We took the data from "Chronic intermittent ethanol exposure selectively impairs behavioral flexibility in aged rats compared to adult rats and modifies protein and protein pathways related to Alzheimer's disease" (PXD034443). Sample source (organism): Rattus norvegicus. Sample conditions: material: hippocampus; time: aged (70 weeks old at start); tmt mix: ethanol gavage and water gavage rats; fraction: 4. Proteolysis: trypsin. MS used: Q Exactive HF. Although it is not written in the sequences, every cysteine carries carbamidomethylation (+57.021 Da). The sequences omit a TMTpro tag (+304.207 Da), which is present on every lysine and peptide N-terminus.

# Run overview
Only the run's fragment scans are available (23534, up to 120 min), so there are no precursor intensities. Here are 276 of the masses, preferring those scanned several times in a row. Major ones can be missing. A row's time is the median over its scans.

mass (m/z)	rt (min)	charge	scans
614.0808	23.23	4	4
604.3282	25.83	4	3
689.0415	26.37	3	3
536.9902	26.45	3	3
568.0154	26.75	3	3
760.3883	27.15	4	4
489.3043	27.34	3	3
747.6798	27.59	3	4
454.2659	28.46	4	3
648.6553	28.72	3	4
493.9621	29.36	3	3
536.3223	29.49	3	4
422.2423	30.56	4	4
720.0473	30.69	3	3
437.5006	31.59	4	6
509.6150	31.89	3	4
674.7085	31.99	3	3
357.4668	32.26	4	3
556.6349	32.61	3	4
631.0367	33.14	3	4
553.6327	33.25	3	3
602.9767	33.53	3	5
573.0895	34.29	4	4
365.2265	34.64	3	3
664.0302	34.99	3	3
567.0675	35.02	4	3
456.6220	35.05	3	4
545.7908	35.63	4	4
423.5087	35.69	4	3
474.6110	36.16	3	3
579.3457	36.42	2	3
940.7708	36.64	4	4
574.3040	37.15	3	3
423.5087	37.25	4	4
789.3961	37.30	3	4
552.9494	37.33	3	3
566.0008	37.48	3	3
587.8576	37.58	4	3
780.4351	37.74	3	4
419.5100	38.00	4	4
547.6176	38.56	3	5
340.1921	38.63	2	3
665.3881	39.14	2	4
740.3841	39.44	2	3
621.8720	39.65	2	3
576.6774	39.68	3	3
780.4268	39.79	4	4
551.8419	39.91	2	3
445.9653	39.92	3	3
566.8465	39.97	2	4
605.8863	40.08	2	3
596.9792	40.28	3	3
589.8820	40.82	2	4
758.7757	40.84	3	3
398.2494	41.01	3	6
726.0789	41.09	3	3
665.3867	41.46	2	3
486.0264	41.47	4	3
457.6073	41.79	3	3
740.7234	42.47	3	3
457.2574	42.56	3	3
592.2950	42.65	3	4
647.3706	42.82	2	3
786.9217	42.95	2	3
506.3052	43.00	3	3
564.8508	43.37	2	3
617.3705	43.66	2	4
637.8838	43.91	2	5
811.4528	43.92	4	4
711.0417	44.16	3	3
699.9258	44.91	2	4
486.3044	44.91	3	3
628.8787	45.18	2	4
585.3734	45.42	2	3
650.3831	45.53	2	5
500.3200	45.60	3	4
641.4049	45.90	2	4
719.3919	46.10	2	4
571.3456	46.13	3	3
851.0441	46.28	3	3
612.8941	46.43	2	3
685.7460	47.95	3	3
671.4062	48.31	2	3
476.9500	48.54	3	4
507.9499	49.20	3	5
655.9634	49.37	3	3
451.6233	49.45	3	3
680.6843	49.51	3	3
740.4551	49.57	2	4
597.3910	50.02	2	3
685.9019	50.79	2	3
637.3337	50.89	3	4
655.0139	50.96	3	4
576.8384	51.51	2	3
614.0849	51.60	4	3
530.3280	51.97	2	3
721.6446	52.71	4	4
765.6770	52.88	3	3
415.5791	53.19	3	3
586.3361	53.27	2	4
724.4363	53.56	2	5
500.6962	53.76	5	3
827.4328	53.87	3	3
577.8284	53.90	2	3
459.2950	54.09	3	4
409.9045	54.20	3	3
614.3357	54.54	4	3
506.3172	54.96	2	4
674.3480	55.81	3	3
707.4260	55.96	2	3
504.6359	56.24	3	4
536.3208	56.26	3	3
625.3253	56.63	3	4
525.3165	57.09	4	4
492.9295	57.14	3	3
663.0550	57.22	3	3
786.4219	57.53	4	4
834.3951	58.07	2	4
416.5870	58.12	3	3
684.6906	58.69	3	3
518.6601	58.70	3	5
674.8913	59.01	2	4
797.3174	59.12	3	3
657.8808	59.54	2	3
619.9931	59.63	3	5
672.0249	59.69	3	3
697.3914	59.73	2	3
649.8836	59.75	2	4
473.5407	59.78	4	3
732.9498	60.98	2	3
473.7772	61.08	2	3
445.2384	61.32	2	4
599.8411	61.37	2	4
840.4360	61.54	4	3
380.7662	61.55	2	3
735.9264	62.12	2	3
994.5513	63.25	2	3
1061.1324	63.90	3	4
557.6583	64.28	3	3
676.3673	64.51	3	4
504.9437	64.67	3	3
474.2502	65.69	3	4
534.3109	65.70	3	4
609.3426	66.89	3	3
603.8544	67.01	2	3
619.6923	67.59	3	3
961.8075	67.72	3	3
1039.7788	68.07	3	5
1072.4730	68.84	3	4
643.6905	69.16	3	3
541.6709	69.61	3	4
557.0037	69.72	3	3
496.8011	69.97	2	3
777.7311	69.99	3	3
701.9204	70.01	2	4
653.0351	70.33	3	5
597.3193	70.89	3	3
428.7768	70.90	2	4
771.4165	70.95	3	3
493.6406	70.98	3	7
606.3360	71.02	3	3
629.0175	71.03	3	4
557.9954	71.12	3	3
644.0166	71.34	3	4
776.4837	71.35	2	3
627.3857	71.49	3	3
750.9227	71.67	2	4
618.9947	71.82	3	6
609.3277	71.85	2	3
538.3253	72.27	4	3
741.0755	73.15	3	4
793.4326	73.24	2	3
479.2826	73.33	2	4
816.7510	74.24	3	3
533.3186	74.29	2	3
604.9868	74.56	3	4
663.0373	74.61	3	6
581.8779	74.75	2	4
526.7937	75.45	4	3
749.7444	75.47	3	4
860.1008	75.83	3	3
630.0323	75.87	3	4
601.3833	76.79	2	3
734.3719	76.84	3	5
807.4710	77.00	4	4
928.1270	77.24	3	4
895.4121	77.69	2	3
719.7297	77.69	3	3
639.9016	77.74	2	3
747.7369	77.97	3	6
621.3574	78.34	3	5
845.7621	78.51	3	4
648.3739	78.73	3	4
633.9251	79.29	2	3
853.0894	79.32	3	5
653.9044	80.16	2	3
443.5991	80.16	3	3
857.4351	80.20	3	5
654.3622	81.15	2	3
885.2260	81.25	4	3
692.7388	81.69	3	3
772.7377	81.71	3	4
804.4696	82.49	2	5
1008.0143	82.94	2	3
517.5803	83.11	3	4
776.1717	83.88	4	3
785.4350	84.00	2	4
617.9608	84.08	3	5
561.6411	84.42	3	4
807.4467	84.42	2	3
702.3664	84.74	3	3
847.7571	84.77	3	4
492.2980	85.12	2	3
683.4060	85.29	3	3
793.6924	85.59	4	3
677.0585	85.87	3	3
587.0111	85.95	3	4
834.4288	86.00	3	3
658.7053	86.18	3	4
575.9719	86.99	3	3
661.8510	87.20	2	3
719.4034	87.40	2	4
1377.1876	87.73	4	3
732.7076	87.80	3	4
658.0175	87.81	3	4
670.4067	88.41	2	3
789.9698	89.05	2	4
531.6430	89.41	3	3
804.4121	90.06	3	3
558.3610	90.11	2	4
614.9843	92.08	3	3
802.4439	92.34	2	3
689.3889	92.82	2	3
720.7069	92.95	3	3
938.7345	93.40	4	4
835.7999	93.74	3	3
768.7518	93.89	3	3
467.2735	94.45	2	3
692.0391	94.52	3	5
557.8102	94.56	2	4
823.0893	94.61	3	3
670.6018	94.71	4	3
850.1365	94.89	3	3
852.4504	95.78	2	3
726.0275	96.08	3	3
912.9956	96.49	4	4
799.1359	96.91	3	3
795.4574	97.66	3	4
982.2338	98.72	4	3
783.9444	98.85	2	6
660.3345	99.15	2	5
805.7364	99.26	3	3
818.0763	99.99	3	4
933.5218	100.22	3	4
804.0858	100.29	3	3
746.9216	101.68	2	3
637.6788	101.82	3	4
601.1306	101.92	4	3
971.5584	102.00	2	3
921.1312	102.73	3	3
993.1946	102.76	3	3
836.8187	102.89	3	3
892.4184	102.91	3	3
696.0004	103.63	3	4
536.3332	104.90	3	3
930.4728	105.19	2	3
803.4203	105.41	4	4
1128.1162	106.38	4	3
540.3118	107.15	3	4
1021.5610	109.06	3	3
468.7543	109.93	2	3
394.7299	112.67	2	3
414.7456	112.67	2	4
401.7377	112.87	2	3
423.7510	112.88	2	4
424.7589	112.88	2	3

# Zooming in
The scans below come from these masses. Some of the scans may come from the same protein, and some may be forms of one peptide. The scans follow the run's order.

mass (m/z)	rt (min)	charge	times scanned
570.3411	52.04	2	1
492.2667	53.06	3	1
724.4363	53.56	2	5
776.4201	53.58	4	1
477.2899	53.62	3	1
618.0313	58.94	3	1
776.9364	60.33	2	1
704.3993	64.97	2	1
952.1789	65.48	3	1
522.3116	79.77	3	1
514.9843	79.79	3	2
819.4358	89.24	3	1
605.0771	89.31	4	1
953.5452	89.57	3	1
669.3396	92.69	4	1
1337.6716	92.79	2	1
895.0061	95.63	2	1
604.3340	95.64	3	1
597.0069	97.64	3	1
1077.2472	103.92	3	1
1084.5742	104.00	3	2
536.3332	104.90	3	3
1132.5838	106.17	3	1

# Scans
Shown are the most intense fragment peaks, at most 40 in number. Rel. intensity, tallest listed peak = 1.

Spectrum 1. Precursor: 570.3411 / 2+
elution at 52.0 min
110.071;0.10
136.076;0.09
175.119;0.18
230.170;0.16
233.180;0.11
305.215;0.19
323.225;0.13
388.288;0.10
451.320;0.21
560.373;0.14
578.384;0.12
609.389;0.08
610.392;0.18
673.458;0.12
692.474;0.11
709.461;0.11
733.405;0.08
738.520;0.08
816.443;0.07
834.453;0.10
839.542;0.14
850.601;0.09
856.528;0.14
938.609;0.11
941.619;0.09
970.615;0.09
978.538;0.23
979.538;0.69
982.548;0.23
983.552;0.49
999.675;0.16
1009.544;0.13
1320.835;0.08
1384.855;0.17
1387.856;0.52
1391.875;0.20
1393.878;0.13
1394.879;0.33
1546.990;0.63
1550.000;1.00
Peptide candidates:
1) ALAIYER: 0.90
Ion assignments: {"136.076": "imm. Y", "175.119": "y1", "305.215": "cleaved tag", "560.373": "b3", "673.458": "b4"}

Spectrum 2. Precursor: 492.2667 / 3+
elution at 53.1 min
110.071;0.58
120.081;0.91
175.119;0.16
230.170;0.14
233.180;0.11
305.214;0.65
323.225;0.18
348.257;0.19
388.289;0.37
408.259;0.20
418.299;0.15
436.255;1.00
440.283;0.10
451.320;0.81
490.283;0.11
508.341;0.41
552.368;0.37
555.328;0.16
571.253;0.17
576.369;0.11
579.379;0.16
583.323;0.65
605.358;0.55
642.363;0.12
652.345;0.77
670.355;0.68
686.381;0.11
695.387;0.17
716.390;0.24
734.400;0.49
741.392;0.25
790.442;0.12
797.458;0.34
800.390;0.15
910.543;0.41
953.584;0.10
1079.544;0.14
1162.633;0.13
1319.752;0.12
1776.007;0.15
Peptide candidates:
1) MFSAEN[-17.0265]GK: 0.75
Ion assignments: {"120.081": "imm. F", "305.214": "cleaved tag", "408.259": "a1", "436.255": "b1", "451.320": "y1", "508.341": "y2", "555.328": "a2", "583.323": "b2", "605.358": "y3", "642.363": "a3", "652.345": "b3-H2O", "670.355": "b3", "716.390": "y4-H2O", "734.400": "y4", "741.392": "b4"}

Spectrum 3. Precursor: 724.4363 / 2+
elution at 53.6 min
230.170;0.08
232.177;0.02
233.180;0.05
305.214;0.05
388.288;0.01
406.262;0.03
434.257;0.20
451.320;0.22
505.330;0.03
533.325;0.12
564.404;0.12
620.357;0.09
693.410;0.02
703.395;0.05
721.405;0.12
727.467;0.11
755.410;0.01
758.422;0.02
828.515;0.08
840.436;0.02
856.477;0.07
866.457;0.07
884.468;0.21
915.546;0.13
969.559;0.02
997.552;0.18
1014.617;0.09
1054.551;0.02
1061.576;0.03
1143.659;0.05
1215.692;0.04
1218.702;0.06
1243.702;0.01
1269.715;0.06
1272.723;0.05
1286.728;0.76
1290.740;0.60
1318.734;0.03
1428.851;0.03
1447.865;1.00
Peptide candidates:
1) EVSTYIK: 0.99
Ion assignments: {"305.214": "cleaved tag", "406.262": "a1", "434.257": "b1", "451.320": "y1", "505.330": "a2", "533.325": "b2", "564.404": "y2", "620.357": "b3", "693.410": "a4", "703.395": "b4-H2O", "721.405": "b4", "727.467": "y3", "828.515": "y4", "856.477": "a5", "866.457": "b5-H2O", "884.468": "b5", "915.546": "y5", "969.559": "a6", "997.552": "b6", "1014.617": "y6", "1447.865": "prec"}

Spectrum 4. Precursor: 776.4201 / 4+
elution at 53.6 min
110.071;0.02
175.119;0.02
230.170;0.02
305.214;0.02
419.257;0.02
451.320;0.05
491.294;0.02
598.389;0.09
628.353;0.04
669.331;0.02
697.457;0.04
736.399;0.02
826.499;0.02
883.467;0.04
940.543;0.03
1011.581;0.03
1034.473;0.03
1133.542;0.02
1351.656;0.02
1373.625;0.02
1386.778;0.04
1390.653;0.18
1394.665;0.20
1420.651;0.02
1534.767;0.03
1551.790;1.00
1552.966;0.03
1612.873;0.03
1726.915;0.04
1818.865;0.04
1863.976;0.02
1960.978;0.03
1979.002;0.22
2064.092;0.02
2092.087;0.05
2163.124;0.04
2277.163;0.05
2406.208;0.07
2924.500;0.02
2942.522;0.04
Peptide candidates:
1) WHPDKNPENHDIANEVFK: 0.99
Ion assignments: {"110.071": "imm. H", "305.214": "cleaved tag", "451.320": "y1", "491.294": "b1", "598.389": "y2", "628.353": "b2", "697.457": "y3", "826.499": "y4", "940.543": "y5", "1011.581": "y6", "1386.778": "b6", "1612.873": "b8", "1726.915": "b9", "1863.976": "b10", "1960.978": "b11-H2O", "1979.002": "b11", "2064.092": "a12", "2092.087": "b12", "2163.124": "b13", "2277.163": "b14", "2406.208": "b15"}
Another precursor seems to contribute: NVSMFPGNPER, charge 2, m/z 776.40; its peaks: y1 175.119, y6 669.331, b4 736.399, b5 883.467, y9 1034.473, y10 1133.542

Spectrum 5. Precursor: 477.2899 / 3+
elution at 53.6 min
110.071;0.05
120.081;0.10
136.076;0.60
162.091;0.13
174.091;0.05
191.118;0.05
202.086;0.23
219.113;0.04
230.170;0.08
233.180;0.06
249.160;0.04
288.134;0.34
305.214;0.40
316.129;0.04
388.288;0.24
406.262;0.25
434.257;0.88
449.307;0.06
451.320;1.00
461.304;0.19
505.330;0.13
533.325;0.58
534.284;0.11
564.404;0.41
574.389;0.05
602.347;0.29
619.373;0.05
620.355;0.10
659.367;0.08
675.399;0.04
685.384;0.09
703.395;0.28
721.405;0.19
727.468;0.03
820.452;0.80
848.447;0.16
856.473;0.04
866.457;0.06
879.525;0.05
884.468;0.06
Against scan 3, this peptide measures about 18.01 Da lighter. Shared peaks include scan 3's b1, b2, b3, y1, y2 and y3. Shifted by that mass: scan 3's b4 to 703.395, b5 to 866.457.
Peptide candidates:
1) EVST[-18.0106]YIK: 0.85
Ion assignments: {"136.076": "imm. Y", "305.214": "cleaved tag", "406.262": "a1", "434.257": "b1", "451.320": "y1", "505.330": "a2", "533.325": "b2", "564.404": "y2", "602.347": "b3-H2O", "620.355": "b3", "675.399": "a4", "685.384": "b4-H2O", "703.395": "b4", "727.468": "y3", "848.447": "b5-H2O", "866.457": "b5", "879.525": "y5-H2O"}

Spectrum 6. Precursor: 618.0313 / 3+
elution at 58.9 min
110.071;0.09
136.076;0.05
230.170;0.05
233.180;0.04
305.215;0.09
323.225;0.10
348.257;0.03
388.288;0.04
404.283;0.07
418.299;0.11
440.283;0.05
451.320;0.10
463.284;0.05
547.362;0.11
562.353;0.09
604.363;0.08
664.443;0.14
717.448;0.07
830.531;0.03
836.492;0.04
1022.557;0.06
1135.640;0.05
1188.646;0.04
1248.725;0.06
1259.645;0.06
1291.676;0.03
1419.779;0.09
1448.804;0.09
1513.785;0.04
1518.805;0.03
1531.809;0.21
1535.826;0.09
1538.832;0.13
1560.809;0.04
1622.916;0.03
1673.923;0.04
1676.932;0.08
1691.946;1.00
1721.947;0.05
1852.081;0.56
Peptide candidates:
1) VAELLGEGDGRK: 0.99
Ion assignments: {"305.215": "cleaved tag", "404.283": "b1", "451.320": "y1", "604.363": "b3", "664.443": "y3", "717.448": "b4", "830.531": "b5", "836.492": "y5", "1022.557": "y7", "1135.640": "y8", "1188.646": "b9", "1248.725": "y9", "1448.804": "y11", "1852.081": "prec"}

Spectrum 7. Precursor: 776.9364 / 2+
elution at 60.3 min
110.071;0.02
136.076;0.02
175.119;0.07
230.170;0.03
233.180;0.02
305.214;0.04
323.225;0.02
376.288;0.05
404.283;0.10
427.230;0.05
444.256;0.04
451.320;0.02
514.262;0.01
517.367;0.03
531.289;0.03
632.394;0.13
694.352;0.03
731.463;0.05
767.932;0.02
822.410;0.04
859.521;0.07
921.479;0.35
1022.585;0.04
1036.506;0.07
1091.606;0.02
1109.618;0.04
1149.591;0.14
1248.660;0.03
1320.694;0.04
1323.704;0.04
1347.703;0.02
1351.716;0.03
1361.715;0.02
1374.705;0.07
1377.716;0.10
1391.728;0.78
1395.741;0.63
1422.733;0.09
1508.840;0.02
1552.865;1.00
Peptide candidates:
1) VLDVQYSPTAR: 0.99
Ion assignments: {"136.076": "imm. Y", "175.119": "y1", "305.214": "cleaved tag", "376.288": "a1", "404.283": "b1", "427.230": "y4-NH3", "444.256": "y4", "514.262": "y5-NH3", "517.367": "b2", "531.289": "y5", "632.394": "b3", "694.352": "y6", "731.463": "b4", "767.932": "prec-H2O²⁺", "822.410": "y7", "859.521": "b5", "921.479": "y8", "1022.585": "b6", "1036.506": "y9", "1091.606": "b7-H2O", "1109.618": "b7", "1149.591": "y10", "1552.865": "prec"}

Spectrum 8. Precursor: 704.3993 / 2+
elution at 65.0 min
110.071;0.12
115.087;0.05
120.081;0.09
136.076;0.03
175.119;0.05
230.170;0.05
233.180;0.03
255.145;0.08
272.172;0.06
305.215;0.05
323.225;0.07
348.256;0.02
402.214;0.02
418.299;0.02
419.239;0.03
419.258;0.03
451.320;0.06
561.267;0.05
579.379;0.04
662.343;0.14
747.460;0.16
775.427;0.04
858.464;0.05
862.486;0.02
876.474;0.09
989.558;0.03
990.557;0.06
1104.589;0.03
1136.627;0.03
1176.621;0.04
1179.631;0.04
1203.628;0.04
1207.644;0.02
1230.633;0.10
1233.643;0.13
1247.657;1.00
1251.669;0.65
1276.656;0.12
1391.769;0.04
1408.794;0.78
Peptide candidates:
1) NQDITLFPR: 0.99
Ion assignments: {"120.081": "imm. F", "175.119": "y1", "255.145": "y2-NH3", "272.172": "y2", "305.215": "cleaved tag", "402.214": "y3-NH3", "419.239": "y3", "419.258": "b1", "662.343": "b3", "775.427": "b4", "858.464": "b5-H2O", "876.474": "b5", "989.558": "b6", "1136.627": "b7"}

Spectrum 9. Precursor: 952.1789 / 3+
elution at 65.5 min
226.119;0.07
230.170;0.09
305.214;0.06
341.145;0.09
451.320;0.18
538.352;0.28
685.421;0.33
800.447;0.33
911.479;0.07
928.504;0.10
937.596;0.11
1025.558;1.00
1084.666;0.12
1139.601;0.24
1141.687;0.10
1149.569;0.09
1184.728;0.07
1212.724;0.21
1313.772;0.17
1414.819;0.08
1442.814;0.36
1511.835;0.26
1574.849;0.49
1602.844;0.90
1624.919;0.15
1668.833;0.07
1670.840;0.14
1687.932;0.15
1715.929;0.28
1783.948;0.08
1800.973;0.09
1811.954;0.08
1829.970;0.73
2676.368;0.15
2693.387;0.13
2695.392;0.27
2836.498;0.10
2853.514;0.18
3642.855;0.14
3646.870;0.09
Peptide candidates:
1) AKEFGATECINPQDFSK: 0.99
Ion assignments: {"226.119": "int. PQ", "305.214": "cleaved tag", "341.145": "int. PQD", "451.320": "y1", "538.352": "y2", "685.421": "y3", "800.447": "y4", "911.479": "y5-NH3", "928.504": "y5", "937.596": "b3", "1025.558": "y6", "1084.666": "b4", "1139.601": "y7", "1141.687": "b5", "1184.728": "a6", "1212.724": "b6", "1313.772": "b7", "1414.819": "a8", "1442.814": "b8", "1574.849": "a9", "1602.844": "b9", "1687.932": "a10", "1715.929": "b10", "1811.954": "b11-H2O", "1829.970": "b11"}

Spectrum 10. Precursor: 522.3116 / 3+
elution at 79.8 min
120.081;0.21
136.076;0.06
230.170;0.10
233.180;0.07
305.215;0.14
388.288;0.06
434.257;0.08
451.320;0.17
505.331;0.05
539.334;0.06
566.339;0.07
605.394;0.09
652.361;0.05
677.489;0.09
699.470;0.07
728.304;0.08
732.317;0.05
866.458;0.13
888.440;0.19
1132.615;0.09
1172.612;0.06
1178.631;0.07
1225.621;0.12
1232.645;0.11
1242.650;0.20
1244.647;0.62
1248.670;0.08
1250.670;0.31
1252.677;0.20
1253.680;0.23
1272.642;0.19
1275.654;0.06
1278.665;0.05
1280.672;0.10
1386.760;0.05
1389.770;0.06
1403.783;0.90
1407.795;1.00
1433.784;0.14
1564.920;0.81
Peptide candidates:
1) EFAVDIIK, carrying a sodium ion in place of a proton (+21.982 Da) at an undetermined site: 0.40
Ion assignments: {"120.081": "imm. F", "305.215": "cleaved tag", "434.257": "b1", "451.320": "y1", "566.339": "y7²⁺", "652.361": "b3", "677.489": "y3", "888.440": "b5", "1564.920": "prec"}

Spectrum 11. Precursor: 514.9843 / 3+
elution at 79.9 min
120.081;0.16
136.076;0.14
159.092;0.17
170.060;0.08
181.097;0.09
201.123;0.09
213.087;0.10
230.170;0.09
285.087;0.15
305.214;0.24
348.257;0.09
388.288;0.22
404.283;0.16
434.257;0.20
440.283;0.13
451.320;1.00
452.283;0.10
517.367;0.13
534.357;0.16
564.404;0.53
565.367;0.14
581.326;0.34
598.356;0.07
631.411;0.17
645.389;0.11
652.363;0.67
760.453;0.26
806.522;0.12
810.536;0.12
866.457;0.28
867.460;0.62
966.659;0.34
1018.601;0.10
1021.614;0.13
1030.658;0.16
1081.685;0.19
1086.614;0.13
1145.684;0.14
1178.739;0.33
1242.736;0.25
Peptide candidates:
1) EFAVDIIK: 0.99
Ion assignments: {"120.081": "imm. F", "305.214": "cleaved tag", "434.257": "b1", "451.320": "y1", "564.404": "y2", "581.326": "b2", "652.363": "b3", "866.457": "b5"}

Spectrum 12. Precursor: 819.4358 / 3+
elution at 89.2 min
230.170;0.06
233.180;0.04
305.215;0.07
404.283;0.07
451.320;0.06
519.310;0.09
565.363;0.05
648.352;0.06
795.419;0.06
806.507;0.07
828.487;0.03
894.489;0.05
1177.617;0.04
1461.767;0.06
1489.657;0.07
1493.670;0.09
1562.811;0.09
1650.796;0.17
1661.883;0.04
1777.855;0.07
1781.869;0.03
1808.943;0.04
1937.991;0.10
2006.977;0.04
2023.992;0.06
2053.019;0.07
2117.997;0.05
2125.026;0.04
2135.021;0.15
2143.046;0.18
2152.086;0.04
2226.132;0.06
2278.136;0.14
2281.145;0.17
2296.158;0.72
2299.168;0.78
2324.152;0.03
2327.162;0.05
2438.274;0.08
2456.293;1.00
Peptide candidates:
1) VDEFVTGNLSFDQINK + a sodium ion in place of a proton (+21.982 Da) (site open): 0.90
Ion assignments: {"305.215": "cleaved tag", "404.283": "b1", "451.320": "y1", "519.310": "b2", "565.363": "y2", "648.352": "b3", "795.419": "b4", "806.507": "y4", "894.489": "b5", "1177.617": "y7", "1461.767": "y10", "1562.811": "y11", "1650.796": "b12", "1661.883": "y12", "1808.943": "y13", "1937.991": "y14", "2053.019": "y15", "2456.293": "prec"}

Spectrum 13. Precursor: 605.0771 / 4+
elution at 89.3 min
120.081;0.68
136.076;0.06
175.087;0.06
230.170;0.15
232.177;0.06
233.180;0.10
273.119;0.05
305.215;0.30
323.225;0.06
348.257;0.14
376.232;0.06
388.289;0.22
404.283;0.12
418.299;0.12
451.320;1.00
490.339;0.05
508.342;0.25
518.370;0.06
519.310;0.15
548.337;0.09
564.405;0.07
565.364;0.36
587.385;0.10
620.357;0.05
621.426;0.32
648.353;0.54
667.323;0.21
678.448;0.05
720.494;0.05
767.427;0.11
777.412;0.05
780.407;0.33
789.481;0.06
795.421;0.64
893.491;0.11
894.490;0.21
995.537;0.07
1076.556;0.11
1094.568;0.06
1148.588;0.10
Peptide candidates:
1) VDEFVTGN[-17.0265]LSFDQINK: 0.45
2) VDEFVTGNLSFDQ[-17.0265]INK: 0.25
Ion assignments for the leading candidate: {"120.081": "imm. F", "305.215": "cleaved tag", "404.283": "b1", "451.320": "y1", "519.310": "b2", "548.337": "y2-NH3", "565.364": "y2", "620.357": "a3", "648.353": "b3", "678.448": "y3", "767.427": "a4", "777.412": "b4-H2O", "789.481": "y4-NH3", "795.421": "b4", "894.490": "b5", "995.537": "b6"}

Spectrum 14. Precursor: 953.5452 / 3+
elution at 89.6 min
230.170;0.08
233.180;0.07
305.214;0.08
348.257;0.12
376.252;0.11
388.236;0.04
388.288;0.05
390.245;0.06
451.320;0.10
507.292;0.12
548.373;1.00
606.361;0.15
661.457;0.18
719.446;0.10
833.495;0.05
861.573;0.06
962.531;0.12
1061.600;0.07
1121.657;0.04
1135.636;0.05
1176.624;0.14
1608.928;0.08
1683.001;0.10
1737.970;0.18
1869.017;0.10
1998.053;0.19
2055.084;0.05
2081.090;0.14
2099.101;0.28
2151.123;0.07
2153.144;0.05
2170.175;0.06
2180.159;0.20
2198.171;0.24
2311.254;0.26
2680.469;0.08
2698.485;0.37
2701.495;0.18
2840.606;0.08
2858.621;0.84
Peptide candidates:
1) AMVLNEVDKEMETVIPK: 0.99
Ion assignments: {"305.214": "cleaved tag", "348.257": "a1", "376.252": "b1", "451.320": "y1", "507.292": "b2", "548.373": "y2", "606.361": "b3", "661.457": "y3", "719.446": "b4", "833.495": "b5", "861.573": "y5", "962.531": "b6", "1061.600": "b7", "1121.657": "y7", "1176.624": "b8", "1608.928": "b9", "1683.001": "y9", "1737.970": "b10", "1869.017": "b11", "1998.053": "b12", "2081.090": "b13-H2O", "2099.101": "b13", "2170.175": "a14", "2180.159": "b14-H2O", "2198.171": "b14", "2311.254": "b15", "2858.621": "prec"}

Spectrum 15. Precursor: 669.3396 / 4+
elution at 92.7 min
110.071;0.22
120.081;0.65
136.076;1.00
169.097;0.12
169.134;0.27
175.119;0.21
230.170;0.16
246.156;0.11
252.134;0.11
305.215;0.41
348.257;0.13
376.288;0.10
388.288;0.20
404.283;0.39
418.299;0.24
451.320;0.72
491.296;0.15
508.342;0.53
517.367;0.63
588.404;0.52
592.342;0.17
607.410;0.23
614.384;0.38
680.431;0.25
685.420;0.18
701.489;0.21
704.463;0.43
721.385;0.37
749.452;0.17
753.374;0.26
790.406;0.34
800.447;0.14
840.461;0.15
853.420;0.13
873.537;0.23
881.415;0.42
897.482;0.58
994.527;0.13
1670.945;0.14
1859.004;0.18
Peptide candidates:
1) WTECLYSVDPATFDAYK: 0.99
Ion assignments: {"120.081": "imm. F", "136.076": "imm. Y", "305.215": "cleaved tag", "451.320": "y1", "491.296": "b1", "592.342": "b2", "614.384": "y2", "685.420": "y3", "721.385": "b3", "800.447": "y4", "853.420": "a4", "881.415": "b4"}

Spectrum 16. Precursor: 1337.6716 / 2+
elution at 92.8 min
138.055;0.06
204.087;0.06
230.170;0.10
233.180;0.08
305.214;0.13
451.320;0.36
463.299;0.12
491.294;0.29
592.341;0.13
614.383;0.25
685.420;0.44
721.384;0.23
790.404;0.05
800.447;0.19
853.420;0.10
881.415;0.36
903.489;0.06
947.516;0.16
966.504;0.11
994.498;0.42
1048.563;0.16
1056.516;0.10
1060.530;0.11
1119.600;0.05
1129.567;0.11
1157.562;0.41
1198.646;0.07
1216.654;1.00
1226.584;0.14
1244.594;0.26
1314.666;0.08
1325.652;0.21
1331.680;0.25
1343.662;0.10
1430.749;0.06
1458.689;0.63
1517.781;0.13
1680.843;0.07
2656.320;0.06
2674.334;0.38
The same neutral mass as scan 15, at another charge and at about the same time. Shared peaks include that scan's b1, b2, b3, b4, y1, y2, y3 and y4.
Peptide candidates:
1) WTECLYSVDPATFDAYK: 0.99
Ion assignments: {"305.214": "cleaved tag", "451.320": "y1", "463.299": "a1", "491.294": "b1", "592.341": "b2", "614.383": "y2", "685.420": "y3", "721.384": "b3", "800.447": "y4", "853.420": "a4", "881.415": "b4", "947.516": "y5", "966.504": "a5", "994.498": "b5", "1048.563": "y6", "1119.600": "y7", "1129.567": "a6", "1157.562": "b6", "1198.646": "y8-H2O", "1216.654": "y8", "1226.584": "b7-H2O", "1244.594": "b7", "1325.652": "b8-H2O", "1331.680": "y9", "1343.662": "b8", "1430.749": "y10", "1458.689": "b9", "1517.781": "y11", "1680.843": "y12", "2674.334": "prec"}

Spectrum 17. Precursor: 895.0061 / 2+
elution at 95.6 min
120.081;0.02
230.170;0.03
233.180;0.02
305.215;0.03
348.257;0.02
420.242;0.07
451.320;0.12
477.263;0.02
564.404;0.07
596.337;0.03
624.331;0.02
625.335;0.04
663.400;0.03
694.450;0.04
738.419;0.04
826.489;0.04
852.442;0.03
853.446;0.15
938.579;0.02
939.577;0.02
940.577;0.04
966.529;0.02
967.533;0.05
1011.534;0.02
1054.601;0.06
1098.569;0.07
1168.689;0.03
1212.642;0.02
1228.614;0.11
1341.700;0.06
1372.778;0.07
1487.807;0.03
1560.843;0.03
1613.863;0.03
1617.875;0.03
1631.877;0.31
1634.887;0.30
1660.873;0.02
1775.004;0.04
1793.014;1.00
Peptide candidates:
1) DGFIDLMELK: 0.90
Ion assignments: {"120.081": "imm. F", "305.215": "cleaved tag", "420.242": "b1", "451.320": "y1", "477.263": "b2", "564.404": "y2", "596.337": "a3", "624.331": "b3", "852.442": "b5"}

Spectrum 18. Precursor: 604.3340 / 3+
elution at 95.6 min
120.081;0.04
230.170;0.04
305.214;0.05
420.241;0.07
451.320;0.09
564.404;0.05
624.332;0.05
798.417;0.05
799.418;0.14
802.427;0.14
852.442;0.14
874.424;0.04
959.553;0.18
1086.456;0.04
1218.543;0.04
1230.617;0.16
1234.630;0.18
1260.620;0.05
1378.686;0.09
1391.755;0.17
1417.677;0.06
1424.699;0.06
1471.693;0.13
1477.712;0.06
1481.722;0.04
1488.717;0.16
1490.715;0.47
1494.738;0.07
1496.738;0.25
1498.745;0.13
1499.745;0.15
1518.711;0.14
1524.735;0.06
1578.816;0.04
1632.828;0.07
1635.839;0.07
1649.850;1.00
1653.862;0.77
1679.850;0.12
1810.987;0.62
Peptide candidates:
1) DGFIDLMELK plus a sodium ion in place of a proton (+21.982 Da), site not determined: 0.40
Ion assignments: {"120.081": "imm. F", "305.214": "cleaved tag", "420.241": "b1", "451.320": "y1", "564.404": "y2", "624.332": "b3", "852.442": "b5", "959.553": "y5", "1391.755": "y9", "1810.987": "prec"}

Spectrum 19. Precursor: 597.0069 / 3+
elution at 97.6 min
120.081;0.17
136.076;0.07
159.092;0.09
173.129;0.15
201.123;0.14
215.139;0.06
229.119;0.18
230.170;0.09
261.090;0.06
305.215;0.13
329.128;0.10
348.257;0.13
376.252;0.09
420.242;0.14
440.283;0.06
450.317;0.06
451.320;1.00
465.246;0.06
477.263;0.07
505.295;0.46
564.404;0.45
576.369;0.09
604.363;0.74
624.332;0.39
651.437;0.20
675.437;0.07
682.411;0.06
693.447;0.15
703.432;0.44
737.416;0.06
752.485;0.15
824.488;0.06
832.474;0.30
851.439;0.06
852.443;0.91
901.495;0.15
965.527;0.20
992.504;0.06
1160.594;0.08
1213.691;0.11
Same neutral mass as scan 17, at another charge, but 2 min later. Shared peaks include that scan's b1, b2, b3, b5, y1 and y2.
Peptide candidates:
1) DGFIDLMELK: 0.99
Ion assignments: {"120.081": "imm. F", "201.123": "int. ID-CO", "229.119": "int. ID", "261.090": "int. ME", "305.215": "cleaved tag", "420.242": "b1", "451.320": "y1", "477.263": "b2", "564.404": "y2", "624.332": "b3", "675.437": "y3-H2O", "693.447": "y3", "737.416": "b4", "824.488": "y4", "852.443": "b5", "965.527": "b6"}

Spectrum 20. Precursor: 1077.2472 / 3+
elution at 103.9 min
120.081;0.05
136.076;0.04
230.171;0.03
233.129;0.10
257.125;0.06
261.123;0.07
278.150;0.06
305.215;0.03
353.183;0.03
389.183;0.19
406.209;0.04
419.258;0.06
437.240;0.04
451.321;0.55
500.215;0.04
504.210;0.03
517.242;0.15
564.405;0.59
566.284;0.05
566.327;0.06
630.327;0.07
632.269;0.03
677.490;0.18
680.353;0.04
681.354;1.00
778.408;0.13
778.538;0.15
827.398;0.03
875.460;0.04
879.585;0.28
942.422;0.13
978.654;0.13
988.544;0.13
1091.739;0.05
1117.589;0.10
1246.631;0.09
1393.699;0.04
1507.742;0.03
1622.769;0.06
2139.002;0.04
Peptide candidates:
1) NFDPPIEEFNDPYQQLVTTLIK: 0.99
Ion assignments: {"120.081": "imm. F", "136.076": "imm. Y", "233.129": "int. PY-CO", "257.125": "int. QQ", "261.123": "int. PY", "305.215": "cleaved tag", "389.183": "int. PYQ", "419.258": "b1", "437.240": "int. PPIE", "451.321": "y1", "504.210": "int. DPYQ", "517.242": "int. PYQQ", "564.405": "y2", "566.284": "int. PPIEE", "566.327": "b2", "630.327": "int. PYQQL", "677.490": "y3", "681.354": "b3", "778.408": "b4", "778.538": "y4", "875.460": "b5", "879.585": "y5", "978.654": "y6", "988.544": "b6", "1091.739": "y7", "1117.589": "b7", "1246.631": "b8", "1393.699": "b9", "1507.742": "b10", "1622.769": "b11", "2139.002": "b15"}

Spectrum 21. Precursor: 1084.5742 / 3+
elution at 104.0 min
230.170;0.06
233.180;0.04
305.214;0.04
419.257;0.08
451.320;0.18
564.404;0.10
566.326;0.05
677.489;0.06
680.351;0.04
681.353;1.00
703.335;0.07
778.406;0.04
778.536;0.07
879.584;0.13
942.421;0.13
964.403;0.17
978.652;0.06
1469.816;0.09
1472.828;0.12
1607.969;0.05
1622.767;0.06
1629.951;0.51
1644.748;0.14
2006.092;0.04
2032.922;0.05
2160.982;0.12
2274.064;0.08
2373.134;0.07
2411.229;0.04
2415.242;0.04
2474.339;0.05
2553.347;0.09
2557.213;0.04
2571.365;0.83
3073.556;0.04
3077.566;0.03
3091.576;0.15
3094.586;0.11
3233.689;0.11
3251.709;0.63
Compared with scan 20, the neutral mass is about 21.98 Da heavier. The peaks in common include scan 20's b3, b4, y1, y2, y3, y4, y5 and y6. Moved by the same mass: that scan's b11 to 1644.748, b15 to 2160.982.
Peptide candidates:
1) NFDPPIEEFNDPYQQLVTTLIK + a sodium ion in place of a proton (+21.982 Da) (site open): 0.90
Ion assignments: {"305.214": "cleaved tag", "419.257": "b1", "451.320": "y1", "564.404": "y2", "566.326": "b2", "677.489": "y3", "681.353": "b3", "778.406": "b4", "778.536": "y4", "879.584": "y5", "978.652": "y6", "1607.969": "y11", "1644.748": "b11", "2006.092": "y14", "2032.922": "b14", "2160.982": "b15", "2274.064": "b16", "2373.134": "b17", "2553.347": "y19-H2O", "2557.213": "b19-H2O", "2571.365": "y19", "3251.709": "prec"}

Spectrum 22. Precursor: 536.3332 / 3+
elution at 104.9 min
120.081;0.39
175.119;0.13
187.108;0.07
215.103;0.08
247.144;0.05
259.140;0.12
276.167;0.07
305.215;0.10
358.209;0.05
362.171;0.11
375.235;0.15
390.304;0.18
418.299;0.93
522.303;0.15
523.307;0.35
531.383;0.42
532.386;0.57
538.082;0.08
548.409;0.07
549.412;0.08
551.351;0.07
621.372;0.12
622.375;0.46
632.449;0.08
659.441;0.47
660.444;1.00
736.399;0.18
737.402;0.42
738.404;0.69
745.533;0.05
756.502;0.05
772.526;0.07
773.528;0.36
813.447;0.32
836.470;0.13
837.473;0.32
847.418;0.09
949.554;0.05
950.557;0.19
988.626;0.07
Peptide candidates:
1) ILQLVDVFVTR: 0.99
Ion assignments: {"120.081": "imm. F", "175.119": "y1", "259.140": "y2-NH3", "276.167": "y2", "305.215": "cleaved tag", "358.209": "y3-NH3", "362.171": "int. DVF", "375.235": "y3", "390.304": "a1", "418.299": "b1", "522.303": "y4", "531.383": "b2", "621.372": "y5", "659.441": "b3", "736.399": "y6", "772.526": "b4"}

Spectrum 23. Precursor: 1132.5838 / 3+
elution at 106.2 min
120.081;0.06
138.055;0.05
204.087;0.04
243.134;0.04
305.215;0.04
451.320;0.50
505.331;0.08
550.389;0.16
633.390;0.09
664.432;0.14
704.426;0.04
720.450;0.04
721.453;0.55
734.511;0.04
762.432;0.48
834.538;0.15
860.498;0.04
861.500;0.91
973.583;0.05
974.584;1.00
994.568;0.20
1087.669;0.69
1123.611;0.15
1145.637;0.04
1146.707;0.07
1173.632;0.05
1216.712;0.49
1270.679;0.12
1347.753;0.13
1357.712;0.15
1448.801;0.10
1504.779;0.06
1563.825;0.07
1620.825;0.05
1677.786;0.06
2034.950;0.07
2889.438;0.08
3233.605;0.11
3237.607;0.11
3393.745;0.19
Peptide candidates:
1) SIQEVLIEMTDGGVDFSFECIGNVK: 0.99
Ion assignments: {"120.081": "imm. F", "243.134": "int. IE", "305.215": "cleaved tag", "451.320": "y1", "505.331": "b2", "550.389": "y2", "633.390": "b3", "664.432": "y3", "704.426": "y4-NH3", "721.453": "y4", "762.432": "b4", "834.538": "y5", "861.500": "b5", "974.584": "b6", "994.568": "y6", "1087.669": "b7", "1123.611": "y7", "1216.712": "b8", "1270.679": "y8", "1347.753": "b9", "1357.712": "y9", "1448.801": "b10", "1504.779": "y10", "1563.825": "b11"}

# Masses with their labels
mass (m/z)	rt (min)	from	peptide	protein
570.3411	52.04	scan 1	ALAIYER	Klc4
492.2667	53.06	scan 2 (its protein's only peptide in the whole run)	MFSAEN[-17.0265]GK (uncertain)	Taldo1, if the peptide is right (rests on one peptide)
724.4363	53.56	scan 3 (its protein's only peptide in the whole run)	EVSTYIK	Eef1a1 (rests on one peptide)
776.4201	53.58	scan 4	WHPDKNPENHDIANEVFK	Sacs
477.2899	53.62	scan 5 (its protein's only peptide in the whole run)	EVST[-18.0106]YIK	Eef1a1 (rests on one peptide)
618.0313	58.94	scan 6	VAELLGEGDGRK	Klc4
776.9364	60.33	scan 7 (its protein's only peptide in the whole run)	VLDVQYSPTAR	Cadm4 (rests on one peptide)
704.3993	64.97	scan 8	NQDITLFPR	Sacs
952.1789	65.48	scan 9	AKEFGATECINPQDFSK	Adh5
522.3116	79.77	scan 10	EFAVDIIK and a sodium ion in place of a proton (+21.982 Da), position not fixed by the fragments (only a guess)	Ppa1, if the peptide is right
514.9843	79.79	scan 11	EFAVDIIK	Ppa1
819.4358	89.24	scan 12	VDEFVTGNLSFDQINK plus a sodium ion in place of a proton (+21.982 Da), site not determined	Adh5
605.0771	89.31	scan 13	VDEFVTGN[-17.0265]LSFDQINK (only a guess)	Adh5, if the peptide is right
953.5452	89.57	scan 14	AMVLNEVDKEMETVIPK	Osbpl1a
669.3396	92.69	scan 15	WTECLYSVDPATFDAYK	Osbpl1a
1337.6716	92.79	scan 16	WTECLYSVDPATFDAYK	Osbpl1a
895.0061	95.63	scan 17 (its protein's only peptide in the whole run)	DGFIDLMELK	Efhd1 (rests on one peptide)
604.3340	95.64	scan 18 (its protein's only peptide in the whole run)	DGFIDLMELK and a sodium ion in place of a proton (+21.982 Da), position not fixed by the fragments (only a guess)	Efhd1, if the peptide is right (rests on one peptide)
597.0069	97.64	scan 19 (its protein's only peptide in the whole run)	DGFIDLMELK	Efhd1 (rests on one peptide)
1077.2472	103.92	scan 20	NFDPPIEEFNDPYQQLVTTLIK	Pcyox1
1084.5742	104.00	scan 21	NFDPPIEEFNDPYQQLVTTLIK, carrying a sodium ion in place of a proton (+21.982 Da) at an undetermined site	Pcyox1
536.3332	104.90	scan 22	ILQLVDVFVTR	Camkv
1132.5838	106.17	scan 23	SIQEVLIEMTDGGVDFSFECIGNVK	Adh5

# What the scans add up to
- Scans 1 and 6: 2 peptides of Kinesin light chain 4 (Klc4, Q5PQM2). These scans cover residues 363-369 and 506-517 of its 619 residues.
- Scans 4 and 8: 2 peptides of Sacsin (Sacs, D4A1D3). These scans cover residues 2852-2860 and 4347-4364 of its 4590 residues.
- Scans 9, 12 and 23: 3 peptides of Alcohol dehydrogenase class-3 (Adh5, P12711). These scans cover residues 232-273 and 342-357 of its 374 residues. Scan 13 may belong here too.
- Scans 14, 15 and 16: 2 peptides of Oxysterol-binding protein-related protein 1 (Osbpl1a, Q8K4M9). These scans cover residues 775-791 and 853-869 of its 950 residues.